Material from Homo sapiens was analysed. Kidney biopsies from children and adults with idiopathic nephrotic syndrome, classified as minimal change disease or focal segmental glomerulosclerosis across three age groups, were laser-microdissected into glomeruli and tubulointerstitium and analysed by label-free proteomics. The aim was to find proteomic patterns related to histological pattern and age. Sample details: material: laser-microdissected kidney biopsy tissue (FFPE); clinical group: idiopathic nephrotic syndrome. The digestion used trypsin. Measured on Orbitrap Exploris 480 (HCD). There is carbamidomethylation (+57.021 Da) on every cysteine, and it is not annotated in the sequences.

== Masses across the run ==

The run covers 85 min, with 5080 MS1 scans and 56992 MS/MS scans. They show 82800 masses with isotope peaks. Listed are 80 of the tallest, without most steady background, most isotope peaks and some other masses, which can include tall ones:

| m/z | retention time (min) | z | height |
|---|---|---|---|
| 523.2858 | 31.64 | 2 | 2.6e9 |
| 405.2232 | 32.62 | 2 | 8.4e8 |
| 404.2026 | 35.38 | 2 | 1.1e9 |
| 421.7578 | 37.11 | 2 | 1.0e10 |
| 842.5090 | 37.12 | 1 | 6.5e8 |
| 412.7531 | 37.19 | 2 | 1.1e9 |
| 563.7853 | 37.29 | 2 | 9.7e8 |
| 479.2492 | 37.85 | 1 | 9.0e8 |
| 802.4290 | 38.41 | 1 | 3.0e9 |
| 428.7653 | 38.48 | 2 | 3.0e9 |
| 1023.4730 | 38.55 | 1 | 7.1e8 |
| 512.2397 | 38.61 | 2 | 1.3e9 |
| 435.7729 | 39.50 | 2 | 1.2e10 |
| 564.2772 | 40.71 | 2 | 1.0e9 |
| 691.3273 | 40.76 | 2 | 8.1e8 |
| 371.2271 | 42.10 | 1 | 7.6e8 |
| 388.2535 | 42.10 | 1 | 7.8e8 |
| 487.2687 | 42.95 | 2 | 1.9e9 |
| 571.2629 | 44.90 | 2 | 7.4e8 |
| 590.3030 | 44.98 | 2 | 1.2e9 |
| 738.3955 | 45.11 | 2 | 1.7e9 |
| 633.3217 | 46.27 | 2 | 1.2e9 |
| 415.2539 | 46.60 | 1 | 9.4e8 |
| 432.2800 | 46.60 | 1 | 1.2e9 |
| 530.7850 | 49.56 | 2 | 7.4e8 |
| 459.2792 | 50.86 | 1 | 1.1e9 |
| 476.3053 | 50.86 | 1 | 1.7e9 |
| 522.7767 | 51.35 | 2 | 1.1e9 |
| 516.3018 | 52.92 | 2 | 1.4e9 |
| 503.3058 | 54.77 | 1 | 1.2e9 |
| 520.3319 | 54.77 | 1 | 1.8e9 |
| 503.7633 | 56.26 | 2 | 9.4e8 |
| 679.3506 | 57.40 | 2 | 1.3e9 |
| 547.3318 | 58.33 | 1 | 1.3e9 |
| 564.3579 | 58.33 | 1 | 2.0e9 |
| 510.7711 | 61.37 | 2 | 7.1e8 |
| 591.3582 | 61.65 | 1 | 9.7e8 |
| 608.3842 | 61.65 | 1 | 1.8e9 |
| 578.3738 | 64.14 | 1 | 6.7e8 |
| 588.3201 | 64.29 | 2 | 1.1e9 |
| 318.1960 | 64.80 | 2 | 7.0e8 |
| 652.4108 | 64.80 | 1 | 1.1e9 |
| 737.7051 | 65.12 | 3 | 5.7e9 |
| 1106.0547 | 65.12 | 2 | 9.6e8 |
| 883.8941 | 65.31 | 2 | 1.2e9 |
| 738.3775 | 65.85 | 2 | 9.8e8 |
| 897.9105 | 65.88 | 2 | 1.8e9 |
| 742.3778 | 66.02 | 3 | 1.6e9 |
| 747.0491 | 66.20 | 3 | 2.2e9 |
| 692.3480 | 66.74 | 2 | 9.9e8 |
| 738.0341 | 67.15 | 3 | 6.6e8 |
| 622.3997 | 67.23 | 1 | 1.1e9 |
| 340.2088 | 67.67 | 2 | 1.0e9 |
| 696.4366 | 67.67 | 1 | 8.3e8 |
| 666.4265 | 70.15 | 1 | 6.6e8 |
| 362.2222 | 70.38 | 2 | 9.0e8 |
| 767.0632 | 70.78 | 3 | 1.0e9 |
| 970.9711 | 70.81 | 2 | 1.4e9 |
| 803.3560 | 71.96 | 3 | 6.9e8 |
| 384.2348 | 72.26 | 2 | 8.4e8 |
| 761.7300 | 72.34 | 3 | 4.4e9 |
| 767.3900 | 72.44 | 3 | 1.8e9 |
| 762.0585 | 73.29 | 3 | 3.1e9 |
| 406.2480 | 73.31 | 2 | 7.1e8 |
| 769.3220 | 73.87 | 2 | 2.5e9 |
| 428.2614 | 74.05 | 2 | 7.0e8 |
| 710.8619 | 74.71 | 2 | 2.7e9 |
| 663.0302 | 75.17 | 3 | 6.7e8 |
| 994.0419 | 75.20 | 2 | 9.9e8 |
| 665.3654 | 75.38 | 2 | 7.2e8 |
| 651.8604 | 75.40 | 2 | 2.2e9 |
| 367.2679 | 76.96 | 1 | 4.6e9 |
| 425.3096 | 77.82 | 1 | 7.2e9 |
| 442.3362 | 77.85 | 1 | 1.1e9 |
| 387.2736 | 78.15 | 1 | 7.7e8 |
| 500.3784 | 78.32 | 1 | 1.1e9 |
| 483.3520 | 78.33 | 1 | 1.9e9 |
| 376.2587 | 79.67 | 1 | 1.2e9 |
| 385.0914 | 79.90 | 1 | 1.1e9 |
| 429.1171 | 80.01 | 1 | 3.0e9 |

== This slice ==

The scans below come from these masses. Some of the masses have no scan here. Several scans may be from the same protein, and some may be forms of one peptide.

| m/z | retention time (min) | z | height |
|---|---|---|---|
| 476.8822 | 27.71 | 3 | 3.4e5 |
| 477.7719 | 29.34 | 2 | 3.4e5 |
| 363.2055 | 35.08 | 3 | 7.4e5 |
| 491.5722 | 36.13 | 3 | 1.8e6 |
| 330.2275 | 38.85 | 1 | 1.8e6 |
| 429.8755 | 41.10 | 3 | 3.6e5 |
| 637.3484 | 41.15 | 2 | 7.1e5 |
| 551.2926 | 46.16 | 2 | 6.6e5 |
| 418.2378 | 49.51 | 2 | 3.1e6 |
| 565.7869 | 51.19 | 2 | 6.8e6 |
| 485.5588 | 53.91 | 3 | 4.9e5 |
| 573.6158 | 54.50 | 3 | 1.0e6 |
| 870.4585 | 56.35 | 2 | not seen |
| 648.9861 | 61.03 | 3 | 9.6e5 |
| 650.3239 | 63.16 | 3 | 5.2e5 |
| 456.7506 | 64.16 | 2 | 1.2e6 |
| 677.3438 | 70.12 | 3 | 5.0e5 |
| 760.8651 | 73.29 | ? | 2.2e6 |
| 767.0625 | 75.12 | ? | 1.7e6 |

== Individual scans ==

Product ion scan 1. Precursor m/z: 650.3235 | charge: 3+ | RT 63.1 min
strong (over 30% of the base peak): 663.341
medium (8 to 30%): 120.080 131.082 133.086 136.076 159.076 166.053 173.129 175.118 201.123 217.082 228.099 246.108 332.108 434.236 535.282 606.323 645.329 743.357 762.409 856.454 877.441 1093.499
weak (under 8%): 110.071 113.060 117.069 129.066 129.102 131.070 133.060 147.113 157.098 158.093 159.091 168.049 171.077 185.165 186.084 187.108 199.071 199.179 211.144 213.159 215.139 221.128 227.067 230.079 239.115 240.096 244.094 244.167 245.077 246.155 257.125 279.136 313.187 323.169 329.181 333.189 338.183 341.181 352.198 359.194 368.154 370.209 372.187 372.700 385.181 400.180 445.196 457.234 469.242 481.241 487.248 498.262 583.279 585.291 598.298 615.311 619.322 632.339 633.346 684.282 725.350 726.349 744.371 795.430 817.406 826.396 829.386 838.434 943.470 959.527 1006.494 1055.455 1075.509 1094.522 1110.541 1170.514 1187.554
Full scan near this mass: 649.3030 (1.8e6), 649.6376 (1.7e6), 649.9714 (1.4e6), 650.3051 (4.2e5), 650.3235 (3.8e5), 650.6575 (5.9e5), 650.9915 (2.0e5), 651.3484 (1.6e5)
What each peak is:
- y1 +R, 175.118
- y2 +A, 246.155
- y3 +S, 333.189
- y4 +T, 434.236
- y5 +T, 535.282
- y6 +A, 606.323
- y7 +G, 663.341
- y8 +V, 762.409
- y9 +D, 877.441
- y10 +E, 1006.494
- y11 +S, 1093.499
- b2 +SA, 159.076
- b3 +S, 246.108
- b4 +L, 359.194
- b5 +Q, 487.248
- b6 +Q, 615.311
- b7 +Q, 743.357
- b8 +I, 856.454
- b9 +S, 943.470
- b11 +ED, 1187.554
- y1-NH3, 158.093
- y7-H2O, 645.329
- y7-H2O++, 323.169
- y8-H2O++, 372.700
- y11-H2O, 1075.509
- b3-H2O, 228.099
- b4-H2O, 341.181
- b5-H2O, 469.242
- b7-H2O, 725.350
- b7-NH3, 726.349
- b8-H2O, 838.434
- b11-NH3, 1170.514
- a2, 131.082
- internal-GA, 129.066
- internal-VG-CO, 129.102
- internal-VG, 157.098
- internal-SL-CO, 173.129
- internal-SE-H2O, 199.071
- internal-SL, 201.123
- internal-SE, 217.082
- internal-ED-H2O, 227.067
- internal-ED, 245.077
- internal-QQ, 257.125
- internal-SLQ, 329.181
- internal-SED, 332.108
- internal-LQQ, 370.209
- internal-QQQ, 385.181
- internal-ISED, 445.196
Proposed peptide: SASLQQQISEDVGATTSAR
Match confidence: 99%
Protein: Keratin, type I cytoskeletal 25 (KRT25, Q7Z3Z0) (or a close relative), a common contaminant

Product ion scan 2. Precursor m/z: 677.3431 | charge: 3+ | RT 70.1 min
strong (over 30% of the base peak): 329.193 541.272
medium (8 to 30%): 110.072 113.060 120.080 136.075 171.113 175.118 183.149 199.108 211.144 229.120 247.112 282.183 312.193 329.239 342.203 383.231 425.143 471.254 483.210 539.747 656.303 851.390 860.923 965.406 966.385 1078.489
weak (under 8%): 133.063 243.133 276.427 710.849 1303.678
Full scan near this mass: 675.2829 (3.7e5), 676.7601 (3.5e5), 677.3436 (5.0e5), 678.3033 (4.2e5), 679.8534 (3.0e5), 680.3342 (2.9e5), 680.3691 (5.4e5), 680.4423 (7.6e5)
What each peak is:
- y1 +R, 175.118
- y3 +PG, 329.193
- y5 +PD, 541.272
- y6 +D, 656.303
- y9 +DGH, 965.406
- y9++, 483.210
- y10 +L, 1078.489
- y10++, 539.747
- b2 +TP, 199.108
- b3 +L, 312.193
- b4 +A, 383.231
- a2, 171.113
- internal-PL-CO, 183.149
- internal-PL, 211.144
- internal-VE, 229.120
- internal-EL, 243.133
- internal-PLA, 282.183
- internal-VEL, 342.203
- internal-DGHD, 425.143
- H immonium, 110.072
Proposed peptide: TPLAVELEVLDGHDPDPGR
Match confidence: 99%
Protein: Acyl-coenzyme A thioesterase 1 (ACOT1, Q86TX2) (or a close relative)

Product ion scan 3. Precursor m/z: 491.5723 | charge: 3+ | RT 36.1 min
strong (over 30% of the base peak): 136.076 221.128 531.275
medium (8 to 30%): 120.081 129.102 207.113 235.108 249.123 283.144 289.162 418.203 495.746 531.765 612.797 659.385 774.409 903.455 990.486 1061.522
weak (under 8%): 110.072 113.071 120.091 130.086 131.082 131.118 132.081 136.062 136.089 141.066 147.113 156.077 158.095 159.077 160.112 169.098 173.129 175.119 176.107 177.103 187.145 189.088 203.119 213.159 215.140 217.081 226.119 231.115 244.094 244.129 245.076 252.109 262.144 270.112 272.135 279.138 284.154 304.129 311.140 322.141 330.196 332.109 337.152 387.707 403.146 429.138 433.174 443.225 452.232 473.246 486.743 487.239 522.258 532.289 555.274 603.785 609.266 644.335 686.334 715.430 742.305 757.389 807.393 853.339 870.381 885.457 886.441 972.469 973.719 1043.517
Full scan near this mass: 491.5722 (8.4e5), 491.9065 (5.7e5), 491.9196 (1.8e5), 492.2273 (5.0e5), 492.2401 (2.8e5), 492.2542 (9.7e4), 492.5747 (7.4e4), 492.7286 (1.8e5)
What each peak is:
- y1 +R, 175.119
- y2 +N, 289.162
- y3 +E, 418.203
- y5 +KL, 659.385
- y5++, 330.196
- y6 +D, 774.409
- y6++, 387.707
- y7 +E, 903.455
- y7++, 452.232
- y8 +S, 990.486
- y8++, 495.746
- y9 +A, 1061.522
- y10++ +Y, 612.797
- y11++ +F, 686.334
- b2 +TF, 249.123
- y1-NH3, 158.095
- y2-NH3, 272.135
- y6-NH3, 757.389
- y7-H2O++, 443.225
- y8-H2O, 972.469
- y8-H2O++, 486.743
- y9-H2O, 1043.517
- y9-H2O++, 522.258
- b2-H2O, 231.115
- a2, 221.128
- internal-AS-CO, 131.082
- internal-AS-H2O, 141.066
- internal-AS, 159.077
- internal-SE-CO, 189.088
- internal-YA-CO, 207.113
- internal-SE, 217.081
- internal-YA, 235.108
- internal-EN, 244.094
- internal-DK, 244.129
- internal-ED, 245.076
- internal-FY-CO, 283.144
- internal-YAS-H2O, 304.129
- internal-FY, 311.140
- internal-YAS, 322.141
- internal-SED, 332.109
- internal-ASED, 403.146
- F immonium, 120.081
- Y immonium, 136.076
Proposed peptide: TFYASEDKLENR
Match confidence: 99%
Protein: Betaine--homocysteine S-methyltransferase 1 (BHMT, Q93088)

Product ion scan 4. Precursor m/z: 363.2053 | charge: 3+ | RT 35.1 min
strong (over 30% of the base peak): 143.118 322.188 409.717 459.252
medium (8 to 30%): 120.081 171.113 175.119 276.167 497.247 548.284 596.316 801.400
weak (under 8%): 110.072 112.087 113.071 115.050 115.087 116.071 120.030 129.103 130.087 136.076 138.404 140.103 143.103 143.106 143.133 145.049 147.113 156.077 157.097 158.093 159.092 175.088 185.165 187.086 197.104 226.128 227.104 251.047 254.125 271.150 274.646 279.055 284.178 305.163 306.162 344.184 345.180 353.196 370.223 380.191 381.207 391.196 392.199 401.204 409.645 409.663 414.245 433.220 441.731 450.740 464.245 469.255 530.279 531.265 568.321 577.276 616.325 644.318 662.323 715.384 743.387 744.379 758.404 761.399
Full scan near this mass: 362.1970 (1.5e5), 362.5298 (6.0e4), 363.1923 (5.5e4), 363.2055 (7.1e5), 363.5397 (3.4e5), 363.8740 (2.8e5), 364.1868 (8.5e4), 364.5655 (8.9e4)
What each peak is:
- y1 +R, 175.119
- y2 +F, 322.188
- y4 +PE, 548.284
- y4++, 274.646
- y6 +GR, 761.399
- y6++, 381.207
- y7++ +G, 409.717
- y8++ +V, 459.252
- b2 +GL, 171.113
- y1-NH3, 158.093
- y2-NH3, 305.163
- y3-H2O, 433.220
- y5-NH3++, 344.184
- y6-NH3, 744.379
- y7-NH3, 801.400
- y7-NH3++, 401.204
- y8-NH3++, 450.740
- a2, 143.118
- internal-GG, 115.050
- internal-VG-CO, 129.103
- internal-VG, 157.097
- internal-PE, 227.104
- internal-GGR, 271.150
- internal-VGGR, 370.223
- R-NH3 immonium, 112.087
- F immonium, 120.081
Proposed peptide: GLVGGRPEFR
Match confidence: 99%
Protein: Basement membrane-specific heparan sulfate proteoglycan core protein (HSPG2, P98160)

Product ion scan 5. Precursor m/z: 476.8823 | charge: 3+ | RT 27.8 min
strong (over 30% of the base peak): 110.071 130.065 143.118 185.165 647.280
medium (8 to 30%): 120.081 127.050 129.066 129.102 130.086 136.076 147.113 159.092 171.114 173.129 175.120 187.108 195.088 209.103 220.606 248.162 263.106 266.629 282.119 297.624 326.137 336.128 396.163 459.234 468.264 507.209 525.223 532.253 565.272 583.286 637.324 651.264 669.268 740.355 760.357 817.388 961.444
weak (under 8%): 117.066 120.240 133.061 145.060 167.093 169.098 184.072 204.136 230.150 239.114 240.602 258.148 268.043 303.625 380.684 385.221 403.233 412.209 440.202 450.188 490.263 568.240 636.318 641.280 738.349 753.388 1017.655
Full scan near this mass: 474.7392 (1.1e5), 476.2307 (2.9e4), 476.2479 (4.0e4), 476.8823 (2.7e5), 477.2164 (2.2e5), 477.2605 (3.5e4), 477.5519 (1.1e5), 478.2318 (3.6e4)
What each peak is:
- y1 +K, 147.113
- y2 +T, 248.162
- y3 +H, 385.221
- y4 +M[Oxidation], 532.253
- y4++, 266.629
- y5 +D, 647.280
- y6 +L, 760.357
- y6++, 380.684
- y7 +G, 817.388
- y9 +GS, 961.444
- b2 +HG, 195.088
- b3 +S, 282.119
- b5 +WG, 525.223
- b7 +SG, 669.268
- y1-H2O, 129.102
- y1-NH3, 130.086
- y2-H2O, 230.150
- y5-CH4SO, 583.286
- y7-CH4SO, 753.388
- b4-H2O, 450.188
- b5-H2O, 507.209
- b6-H2O++, 297.624
- b7-H2O, 651.264
- b7-H2O++, 326.137
- a2, 167.093
- a7, 641.280
- internal-GS-CO, 117.066
- internal-GS-H2O, 127.050
- internal-GL-CO, 143.118
- internal-GS, 145.060
- internal-GL, 171.114
- internal-HT, 239.114
- H immonium, 110.071
- W immonium, 159.092
Proposed peptide: HGSWGSGLDM[Oxidation]HTK
Match confidence: 98%
Protein: Betaine--homocysteine S-methyltransferase 1 (BHMT, Q93088) (or a close relative)

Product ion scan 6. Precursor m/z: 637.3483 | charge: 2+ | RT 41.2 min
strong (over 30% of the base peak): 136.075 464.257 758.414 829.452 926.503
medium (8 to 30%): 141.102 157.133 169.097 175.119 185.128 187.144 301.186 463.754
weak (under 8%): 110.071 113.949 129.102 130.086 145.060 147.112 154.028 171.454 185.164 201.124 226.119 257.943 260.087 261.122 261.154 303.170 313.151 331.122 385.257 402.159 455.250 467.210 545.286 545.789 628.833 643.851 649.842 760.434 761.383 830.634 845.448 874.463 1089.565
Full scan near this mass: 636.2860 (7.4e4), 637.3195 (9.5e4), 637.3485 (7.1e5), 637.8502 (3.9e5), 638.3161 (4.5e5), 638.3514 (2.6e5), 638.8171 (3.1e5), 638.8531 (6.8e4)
What each peak is:
- y1 +R, 175.119
- y3 +PI, 385.257
- y7, 758.414
- y8 +A, 829.452
- y9 +P, 926.503
- y9++, 463.754
- y10 +Y, 1089.565
- y10++, 545.286
- b2 +LA, 185.128
- b8, 761.383
- a2, 157.133
- precursor-NH3++, 628.833
- internal-PA-CO, 141.102
- internal-GS, 145.060
- internal-PA, 169.097
- internal-QP, 226.119
- internal-YP, 261.122
- internal-PAGS, 313.151
- Y immonium, 136.075
- y9++ iso1, 464.257
- y10++ iso1, 545.789
Proposed peptide: LAYPAGSTQPIR
Match confidence: 99%
Protein: Basement membrane-specific heparan sulfate proteoglycan core protein (HSPG2, P98160)

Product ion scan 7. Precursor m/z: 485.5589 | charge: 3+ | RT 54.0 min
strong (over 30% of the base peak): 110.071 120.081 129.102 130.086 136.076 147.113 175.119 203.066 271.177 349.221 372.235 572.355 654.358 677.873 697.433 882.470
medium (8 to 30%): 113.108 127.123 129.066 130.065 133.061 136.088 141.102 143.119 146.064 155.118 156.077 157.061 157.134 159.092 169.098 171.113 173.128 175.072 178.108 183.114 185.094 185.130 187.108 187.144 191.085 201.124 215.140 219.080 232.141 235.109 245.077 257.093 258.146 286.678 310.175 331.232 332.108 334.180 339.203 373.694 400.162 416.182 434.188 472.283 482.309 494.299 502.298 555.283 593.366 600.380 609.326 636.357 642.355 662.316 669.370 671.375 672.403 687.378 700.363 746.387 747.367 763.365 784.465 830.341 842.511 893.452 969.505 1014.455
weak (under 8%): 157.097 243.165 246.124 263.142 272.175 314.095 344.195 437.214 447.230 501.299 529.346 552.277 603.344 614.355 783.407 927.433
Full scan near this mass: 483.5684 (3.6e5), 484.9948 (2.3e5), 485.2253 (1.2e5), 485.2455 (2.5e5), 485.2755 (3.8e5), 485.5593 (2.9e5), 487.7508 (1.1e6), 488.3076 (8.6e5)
What each peak is:
- y1 +K, 147.113
- y2 +Y, 310.175
- y4 +IA, 494.299
- y5 +D, 609.326
- y6 +H, 746.387
- y6++, 373.694
- y7 +F, 893.452
- y7++, 447.230
- y11++, 662.316
- b2 +MS, 219.080
- y1-H2O, 129.102
- y1-NH3, 130.086
- y9-H2O++, 552.277
- a2, 191.085
- internal-SDE, 332.108
- internal-FHD, 400.162
- internal-HDIA, 437.214
- H immonium, 110.071
- F immonium, 120.081
- Y immonium, 136.076
Proposed peptide: MSDEVFHDIAYK
Match confidence: 99%
Protein: Electrogenic sodium bicarbonate cotransporter 1 (SLC4A4, Q9Y6R1)

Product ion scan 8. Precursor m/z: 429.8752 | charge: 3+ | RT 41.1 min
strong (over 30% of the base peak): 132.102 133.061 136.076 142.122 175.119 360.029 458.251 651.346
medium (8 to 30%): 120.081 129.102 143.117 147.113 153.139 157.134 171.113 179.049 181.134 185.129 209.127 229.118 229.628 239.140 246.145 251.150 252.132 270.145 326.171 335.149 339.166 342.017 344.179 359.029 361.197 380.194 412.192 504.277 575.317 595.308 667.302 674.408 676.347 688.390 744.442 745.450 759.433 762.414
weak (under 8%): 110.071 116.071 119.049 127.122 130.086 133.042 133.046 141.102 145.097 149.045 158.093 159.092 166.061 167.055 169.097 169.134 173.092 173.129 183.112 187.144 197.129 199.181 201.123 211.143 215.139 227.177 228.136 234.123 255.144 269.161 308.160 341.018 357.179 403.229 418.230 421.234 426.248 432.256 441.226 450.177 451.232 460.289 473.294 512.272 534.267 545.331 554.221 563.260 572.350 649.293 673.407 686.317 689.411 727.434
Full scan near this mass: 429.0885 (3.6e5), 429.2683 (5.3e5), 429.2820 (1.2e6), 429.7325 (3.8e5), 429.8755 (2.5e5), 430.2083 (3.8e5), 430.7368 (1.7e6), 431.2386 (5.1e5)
What each peak is:
- y1 +R, 175.119
- y2 +W, 361.197
- y3 +P, 458.251
- y3++, 229.628
- b2 +LH, 251.150
- b3 +E, 380.194
- b4 +A, 451.232
- b6 +TD, 667.302
- y1-NH3, 158.093
- y3-NH3, 441.226
- b5-H2O, 534.267
- b6-H2O, 649.293
- H immonium, 110.071
- Y immonium, 136.076
- W immonium, 159.092
Proposed peptide: LHEATDYPWR
Match confidence: 99%
Protein: Laminin subunit gamma-1 (LAMC1, P11047)

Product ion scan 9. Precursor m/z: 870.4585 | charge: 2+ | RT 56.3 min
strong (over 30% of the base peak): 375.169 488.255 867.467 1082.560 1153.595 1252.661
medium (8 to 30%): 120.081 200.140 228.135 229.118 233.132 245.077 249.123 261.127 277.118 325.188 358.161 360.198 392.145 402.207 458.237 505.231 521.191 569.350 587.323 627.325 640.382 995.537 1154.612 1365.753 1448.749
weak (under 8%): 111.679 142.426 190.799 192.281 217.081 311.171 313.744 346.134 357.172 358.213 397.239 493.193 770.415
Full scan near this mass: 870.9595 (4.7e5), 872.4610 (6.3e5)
What each peak is:
- y4, 458.237
- y7 +ALQ, 770.415
- y8 +P, 867.467
- y9 +Q, 995.537
- y10 +S, 1082.560
- y11 +A, 1153.595
- y12 +V, 1252.661
- y13 +L, 1365.753
- b2 +NI, 228.135
- b3 +M[Oxidation], 375.169
- b4 +L, 488.255
- b5 +V, 587.323
- b11, 1154.612
- b3-CH4SO, 311.171
- a2, 200.140
- internal-IM[Oxidation]-CO, 233.132
- internal-IM[Oxidation], 261.127
- internal-M[Oxidation]LV, 360.198
Proposed peptide: NIM[Oxidation]LVASQPALQGPER
Match confidence: 99%
Protein: Basement membrane-specific heparan sulfate proteoglycan core protein (HSPG2, P98160)

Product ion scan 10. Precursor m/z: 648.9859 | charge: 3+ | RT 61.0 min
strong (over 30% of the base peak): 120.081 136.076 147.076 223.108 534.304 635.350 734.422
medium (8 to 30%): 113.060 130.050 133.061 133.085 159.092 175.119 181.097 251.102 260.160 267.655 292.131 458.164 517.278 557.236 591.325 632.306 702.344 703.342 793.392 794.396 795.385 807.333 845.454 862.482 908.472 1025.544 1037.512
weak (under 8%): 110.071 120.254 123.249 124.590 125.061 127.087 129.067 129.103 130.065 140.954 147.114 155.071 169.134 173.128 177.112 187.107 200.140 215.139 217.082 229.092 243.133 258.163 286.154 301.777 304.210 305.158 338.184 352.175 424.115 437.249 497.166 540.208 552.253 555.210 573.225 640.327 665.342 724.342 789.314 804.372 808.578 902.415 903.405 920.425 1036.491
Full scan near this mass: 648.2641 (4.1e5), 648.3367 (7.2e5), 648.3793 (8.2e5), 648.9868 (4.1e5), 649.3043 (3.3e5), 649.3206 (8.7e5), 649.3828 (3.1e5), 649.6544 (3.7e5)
What each peak is:
- y1 +R, 175.119
- y2 +Y, 338.184
- y3 +V, 437.249
- y4 +P, 534.304
- y4++, 267.655
- y5 +T, 635.350
- y6 +V, 734.422
- y7 +Q, 862.482
- y8 +Y, 1025.544
- b2 +SY, 251.102
- b7, 807.333
- b8 +I, 920.425
- y4-NH3, 517.278
- y7-NH3, 845.454
- b7-H2O, 789.314
- b8-H2O, 902.415
- a2, 223.108
- internal-NN, 229.092
- internal-YQ, 292.131
- internal-NNND, 458.164
- Y immonium, 136.076
Proposed peptide: SYVNNNDIYQVTPVYR
Match confidence: 99%
Protein: Tubulointerstitial nephritis antigen-like (TINAGL1, Q9GZM7)

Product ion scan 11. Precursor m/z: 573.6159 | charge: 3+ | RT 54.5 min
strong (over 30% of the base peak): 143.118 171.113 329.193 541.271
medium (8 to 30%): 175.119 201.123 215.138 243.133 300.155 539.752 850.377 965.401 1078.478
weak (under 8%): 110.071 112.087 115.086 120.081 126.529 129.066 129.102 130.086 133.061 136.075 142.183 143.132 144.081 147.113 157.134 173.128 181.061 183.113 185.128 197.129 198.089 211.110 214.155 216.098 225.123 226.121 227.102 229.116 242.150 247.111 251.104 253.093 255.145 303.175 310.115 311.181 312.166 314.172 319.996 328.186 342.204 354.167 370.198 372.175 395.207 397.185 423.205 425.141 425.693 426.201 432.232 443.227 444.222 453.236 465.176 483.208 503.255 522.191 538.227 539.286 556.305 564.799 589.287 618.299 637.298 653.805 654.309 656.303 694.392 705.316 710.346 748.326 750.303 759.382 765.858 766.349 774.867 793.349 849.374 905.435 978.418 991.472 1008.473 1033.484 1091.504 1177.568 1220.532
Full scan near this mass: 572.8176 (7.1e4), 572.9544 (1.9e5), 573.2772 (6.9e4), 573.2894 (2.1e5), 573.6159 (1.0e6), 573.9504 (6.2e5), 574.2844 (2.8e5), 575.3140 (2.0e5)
Compared with scan 2, the neutral mass is about 311.18 Da lighter. Shared peaks include that scan's y1, y3, y5, y6, y9, y9++, y10 and y10++.
What each peak is:
- y1 +R, 175.119
- y3 +PG, 329.193
- y4 +D, 444.222
- y5 +P, 541.271
- y6 +D, 656.303
- y7 +H, 793.349
- y7++, 397.185
- y8 +G, 850.377
- y8++, 425.693
- y9 +D, 965.401
- y9++, 483.208
- y10 +L, 1078.478
- y10++, 539.752
- y11 +V, 1177.568
- y11++, 589.287
- y12++ +E, 653.805
- y13++ +L, 710.346
- y14++ +E, 774.867
- b2 +AV, 171.113
- b3 +E, 300.155
- y3-H2O, 311.181
- y3-NH3, 312.166
- y14-H2O++, 765.858
- y14-NH3++, 766.349
- a2, 143.118
- internal-VE-CO, 201.123
- internal-EL-CO, 215.138
- internal-EL-H2O, 225.123
- internal-VE, 229.116
- internal-EL, 243.133
- internal-HD, 253.093
- internal-DGH, 310.115
- internal-VLD, 328.186
- internal-VEL, 342.204
- internal-ELE-H2O, 354.167
- internal-ELE, 372.175
- internal-DGHD, 425.141
- internal-HDPD, 465.176
- H immonium, 110.071
- R-NH3 immonium, 112.087
- y12++ iso1, 654.309
Proposed peptide: AVELEVLDGHDPDPGR
Match confidence: 99%
Protein: Acyl-coenzyme A thioesterase 1 (ACOT1, Q86TX2) (or a close relative)

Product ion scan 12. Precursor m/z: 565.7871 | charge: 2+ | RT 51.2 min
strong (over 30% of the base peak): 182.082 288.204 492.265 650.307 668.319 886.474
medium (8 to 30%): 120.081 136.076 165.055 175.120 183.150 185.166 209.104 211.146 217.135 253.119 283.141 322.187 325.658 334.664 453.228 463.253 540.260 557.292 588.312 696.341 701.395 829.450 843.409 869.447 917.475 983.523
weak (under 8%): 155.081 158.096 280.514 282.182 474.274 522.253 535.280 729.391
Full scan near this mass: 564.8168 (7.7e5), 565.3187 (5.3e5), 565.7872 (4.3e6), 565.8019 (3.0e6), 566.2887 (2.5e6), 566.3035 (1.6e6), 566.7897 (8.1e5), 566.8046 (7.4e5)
What each peak is:
- y1 +Y, 182.082
- y2 +A, 253.119
- y4 +PL, 463.253
- b2 +AH, 209.104
- b3 +L, 322.187
- b4 +M, 453.228
- b5 +S, 540.260
- b6 +Q, 668.319
- b6++, 334.664
- b5-H2O, 522.253
- b6-H2O, 650.307
- b6-H2O++, 325.658
- internal-PL-CO, 183.150
- internal-PL, 211.146
- internal-PLA, 282.182
- Y immonium, 136.076
Proposed peptide: AHLMSQPLAY
Match confidence: 99%
Protein: Betaine--homocysteine S-methyltransferase 1 (BHMT, Q93088)

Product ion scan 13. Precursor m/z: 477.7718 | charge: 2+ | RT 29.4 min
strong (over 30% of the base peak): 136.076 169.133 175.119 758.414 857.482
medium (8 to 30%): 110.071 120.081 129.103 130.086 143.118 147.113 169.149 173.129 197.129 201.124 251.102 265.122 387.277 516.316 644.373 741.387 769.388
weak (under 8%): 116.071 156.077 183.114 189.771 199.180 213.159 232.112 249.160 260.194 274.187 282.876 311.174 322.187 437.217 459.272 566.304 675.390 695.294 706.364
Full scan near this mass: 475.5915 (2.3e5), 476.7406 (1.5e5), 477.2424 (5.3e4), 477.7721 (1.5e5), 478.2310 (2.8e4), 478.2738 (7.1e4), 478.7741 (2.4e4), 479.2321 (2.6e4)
What each peak is:
- y1 +R, 175.119
- y2 +V, 274.187
- y3 +I, 387.277
- y4 +E, 516.316
- y5 +Q, 644.373
- y6 +N, 758.414
- y7 +V, 857.482
- b2 +PV, 197.129
- b3 +N, 311.174
- y6-NH3, 741.387
- a2, 169.133
- internal-IV, 213.159
Proposed peptide: PVNQEIVR
Match confidence: 99%
Protein: Basement membrane-specific heparan sulfate proteoglycan core protein (HSPG2, P98160)

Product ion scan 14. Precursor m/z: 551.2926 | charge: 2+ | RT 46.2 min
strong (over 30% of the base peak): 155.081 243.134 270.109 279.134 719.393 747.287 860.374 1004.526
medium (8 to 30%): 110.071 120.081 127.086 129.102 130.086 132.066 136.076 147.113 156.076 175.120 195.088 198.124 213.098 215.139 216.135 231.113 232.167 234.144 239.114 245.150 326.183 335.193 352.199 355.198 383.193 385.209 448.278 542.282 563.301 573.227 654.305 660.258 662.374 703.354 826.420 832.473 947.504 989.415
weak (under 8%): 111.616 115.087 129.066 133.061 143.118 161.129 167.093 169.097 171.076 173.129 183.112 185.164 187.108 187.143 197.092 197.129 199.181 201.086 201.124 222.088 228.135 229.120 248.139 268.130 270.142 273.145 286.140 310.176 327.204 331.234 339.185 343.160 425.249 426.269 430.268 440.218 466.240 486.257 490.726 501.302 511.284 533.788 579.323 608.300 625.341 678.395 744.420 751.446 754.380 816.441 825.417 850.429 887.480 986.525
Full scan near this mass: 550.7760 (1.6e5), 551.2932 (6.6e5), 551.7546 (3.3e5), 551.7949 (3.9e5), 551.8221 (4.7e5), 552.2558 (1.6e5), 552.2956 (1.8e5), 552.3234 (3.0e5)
What each peak is:
- y1 +K, 147.113
- y2 +S, 234.144
- y3 +T, 335.193
- y4 +L, 448.278
- y5 +D, 563.301
- y6 +V, 662.374
- y7 +G, 719.393
- y8 +L, 832.473
- y9 +D, 947.504
- y10 +G, 1004.526
- b2 +PG, 155.081
- b3 +D, 270.109
- b4 +L, 383.193
- b5 +G, 440.218
- b7 +VD, 654.305
- y1-H2O, 129.102
- y1-NH3, 130.086
- y2-H2O, 216.135
- y4-H2O, 430.268
- y5-H2O++, 273.145
- y10-H2O, 986.525
- b9-H2O, 850.429
- a2, 127.086
- a4, 355.198
- precursor-H2O++, 542.282
- internal-GDL, 286.140
- internal-GDLG, 343.160
- internal-DLGV, 385.209
Proposed peptide: PGDLGVDLTSK
Match confidence: 99%
Protein: Electron transfer flavoprotein subunit beta (ETFB, P38117)

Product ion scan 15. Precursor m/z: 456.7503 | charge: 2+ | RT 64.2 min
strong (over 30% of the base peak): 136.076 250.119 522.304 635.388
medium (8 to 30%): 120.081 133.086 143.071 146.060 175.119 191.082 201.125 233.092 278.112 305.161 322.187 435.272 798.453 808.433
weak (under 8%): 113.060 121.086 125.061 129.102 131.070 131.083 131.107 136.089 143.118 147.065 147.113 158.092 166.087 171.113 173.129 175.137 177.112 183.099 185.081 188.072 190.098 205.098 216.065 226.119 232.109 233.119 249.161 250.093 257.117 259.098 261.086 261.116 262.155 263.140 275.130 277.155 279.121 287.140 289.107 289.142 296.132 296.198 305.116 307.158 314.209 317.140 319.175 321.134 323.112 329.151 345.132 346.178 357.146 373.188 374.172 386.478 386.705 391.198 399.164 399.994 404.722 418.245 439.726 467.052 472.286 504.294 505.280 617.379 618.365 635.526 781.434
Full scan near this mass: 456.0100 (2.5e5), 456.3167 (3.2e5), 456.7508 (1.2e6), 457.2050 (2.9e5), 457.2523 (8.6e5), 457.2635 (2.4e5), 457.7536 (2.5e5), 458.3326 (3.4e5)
What each peak is:
- y1 +R, 175.119
- y2 +F, 322.187
- y3 +I, 435.272
- y4 +S, 522.304
- y5 +L, 635.388
- y6 +Y, 798.453
- b2 +NY, 278.112
- b3 +L, 391.198
- y1-NH3, 158.092
- y2-NH3, 305.161
- y3-NH3, 418.245
- y4-H2O, 504.294
- y4-NH3, 505.280
- y5-H2O, 617.379
- y5-NH3, 618.365
- b2-NH3, 261.086
- b3-H2O, 373.188
- b3-NH3, 374.172
- a2, 250.119
- internal-LS-CO, 173.129
- internal-LS, 201.125
- internal-YL-CO, 249.161
- internal-YL, 277.155
- internal-LSI-H2O, 296.198
- internal-LSI, 314.209
- F immonium, 120.081
- Y immonium, 136.076
- F immonium iso1, 121.086
Proposed peptide: NYLSIFR
Match confidence: 99%
Protein: Calpain-1 catalytic subunit (CAPN1, P07384)

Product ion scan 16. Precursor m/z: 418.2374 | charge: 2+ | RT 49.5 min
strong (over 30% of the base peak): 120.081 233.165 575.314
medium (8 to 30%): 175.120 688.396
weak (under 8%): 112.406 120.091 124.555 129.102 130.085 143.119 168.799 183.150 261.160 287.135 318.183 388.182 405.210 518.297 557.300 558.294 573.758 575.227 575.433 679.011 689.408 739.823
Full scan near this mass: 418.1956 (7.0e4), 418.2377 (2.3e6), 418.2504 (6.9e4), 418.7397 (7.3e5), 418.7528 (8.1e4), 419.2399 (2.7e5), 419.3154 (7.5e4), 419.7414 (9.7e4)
What each peak is:
- y1 +R, 175.120
- y3 +TE, 405.210
- y4 +L, 518.297
- y5 +G, 575.314
- y6 +L, 688.396
- b2 +FL, 261.160
- b3 +G, 318.183
- y2-NH3, 287.135
- y3-NH3, 388.182
- y5-H2O, 557.300
- y5-NH3, 558.294
- a2, 233.165
- F immonium, 120.081
Proposed peptide: FLGLTER
Match confidence: 99%
Protein: Epoxide hydrolase 1 (EPHX1, P07099)

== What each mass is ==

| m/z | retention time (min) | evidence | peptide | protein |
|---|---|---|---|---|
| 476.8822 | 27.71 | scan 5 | HGSWGSGLDM[Oxidation]HTK | BHMT (or a close relative) |
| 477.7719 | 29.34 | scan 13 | PVNQEIVR | HSPG2 |
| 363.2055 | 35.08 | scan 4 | GLVGGRPEFR | HSPG2 |
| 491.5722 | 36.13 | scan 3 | TFYASEDKLENR | BHMT |
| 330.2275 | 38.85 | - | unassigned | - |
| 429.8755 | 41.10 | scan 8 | LHEATDYPWR | LAMC1 |
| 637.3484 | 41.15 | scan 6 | LAYPAGSTQPIR | HSPG2 |
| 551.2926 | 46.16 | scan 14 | PGDLGVDLTSK | ETFB |
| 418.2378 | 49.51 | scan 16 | FLGLTER | EPHX1 |
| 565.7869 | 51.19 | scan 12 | AHLMSQPLAY | BHMT |
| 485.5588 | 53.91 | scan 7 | MSDEVFHDIAYK | SLC4A4 |
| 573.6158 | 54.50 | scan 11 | AVELEVLDGHDPDPGR | ACOT1 (or a close relative) |
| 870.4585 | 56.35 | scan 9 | NIM[Oxidation]LVASQPALQGPER | HSPG2 |
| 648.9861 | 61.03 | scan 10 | SYVNNNDIYQVTPVYR | TINAGL1 |
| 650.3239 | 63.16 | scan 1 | SASLQQQISEDVGATTSAR | KRT25 (or a close relative), a contaminant |
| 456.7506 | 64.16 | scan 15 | NYLSIFR | CAPN1 |
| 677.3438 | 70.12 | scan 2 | TPLAVELEVLDGHDPDPGR | ACOT1 (or a close relative) |
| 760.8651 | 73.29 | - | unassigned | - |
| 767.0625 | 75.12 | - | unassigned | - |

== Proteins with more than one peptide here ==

- Scans 2 and 11: 2 peptides of Acyl-coenzyme A thioesterase 1 (ACOT1, Q86TX2). These scans cover residues 100-118 of its 421 residues. Each could also come from a close relative.
- Scans 3, 5 and 12: 3 peptides of Betaine--homocysteine S-methyltransferase 1 (BHMT, Q93088). These scans cover residues 75-86, 242-251 and 328-340 of its 406 residues. 1 of the peptides could also come from a close relative.
- Scans 4, 6, 9 and 13: 4 peptides of Basement membrane-specific heparan sulfate proteoglycan core protein (HSPG2, P98160). These scans cover residues 871-878, 1441-1456, 2333-2344 and 3727-3736 of its 4391 residues.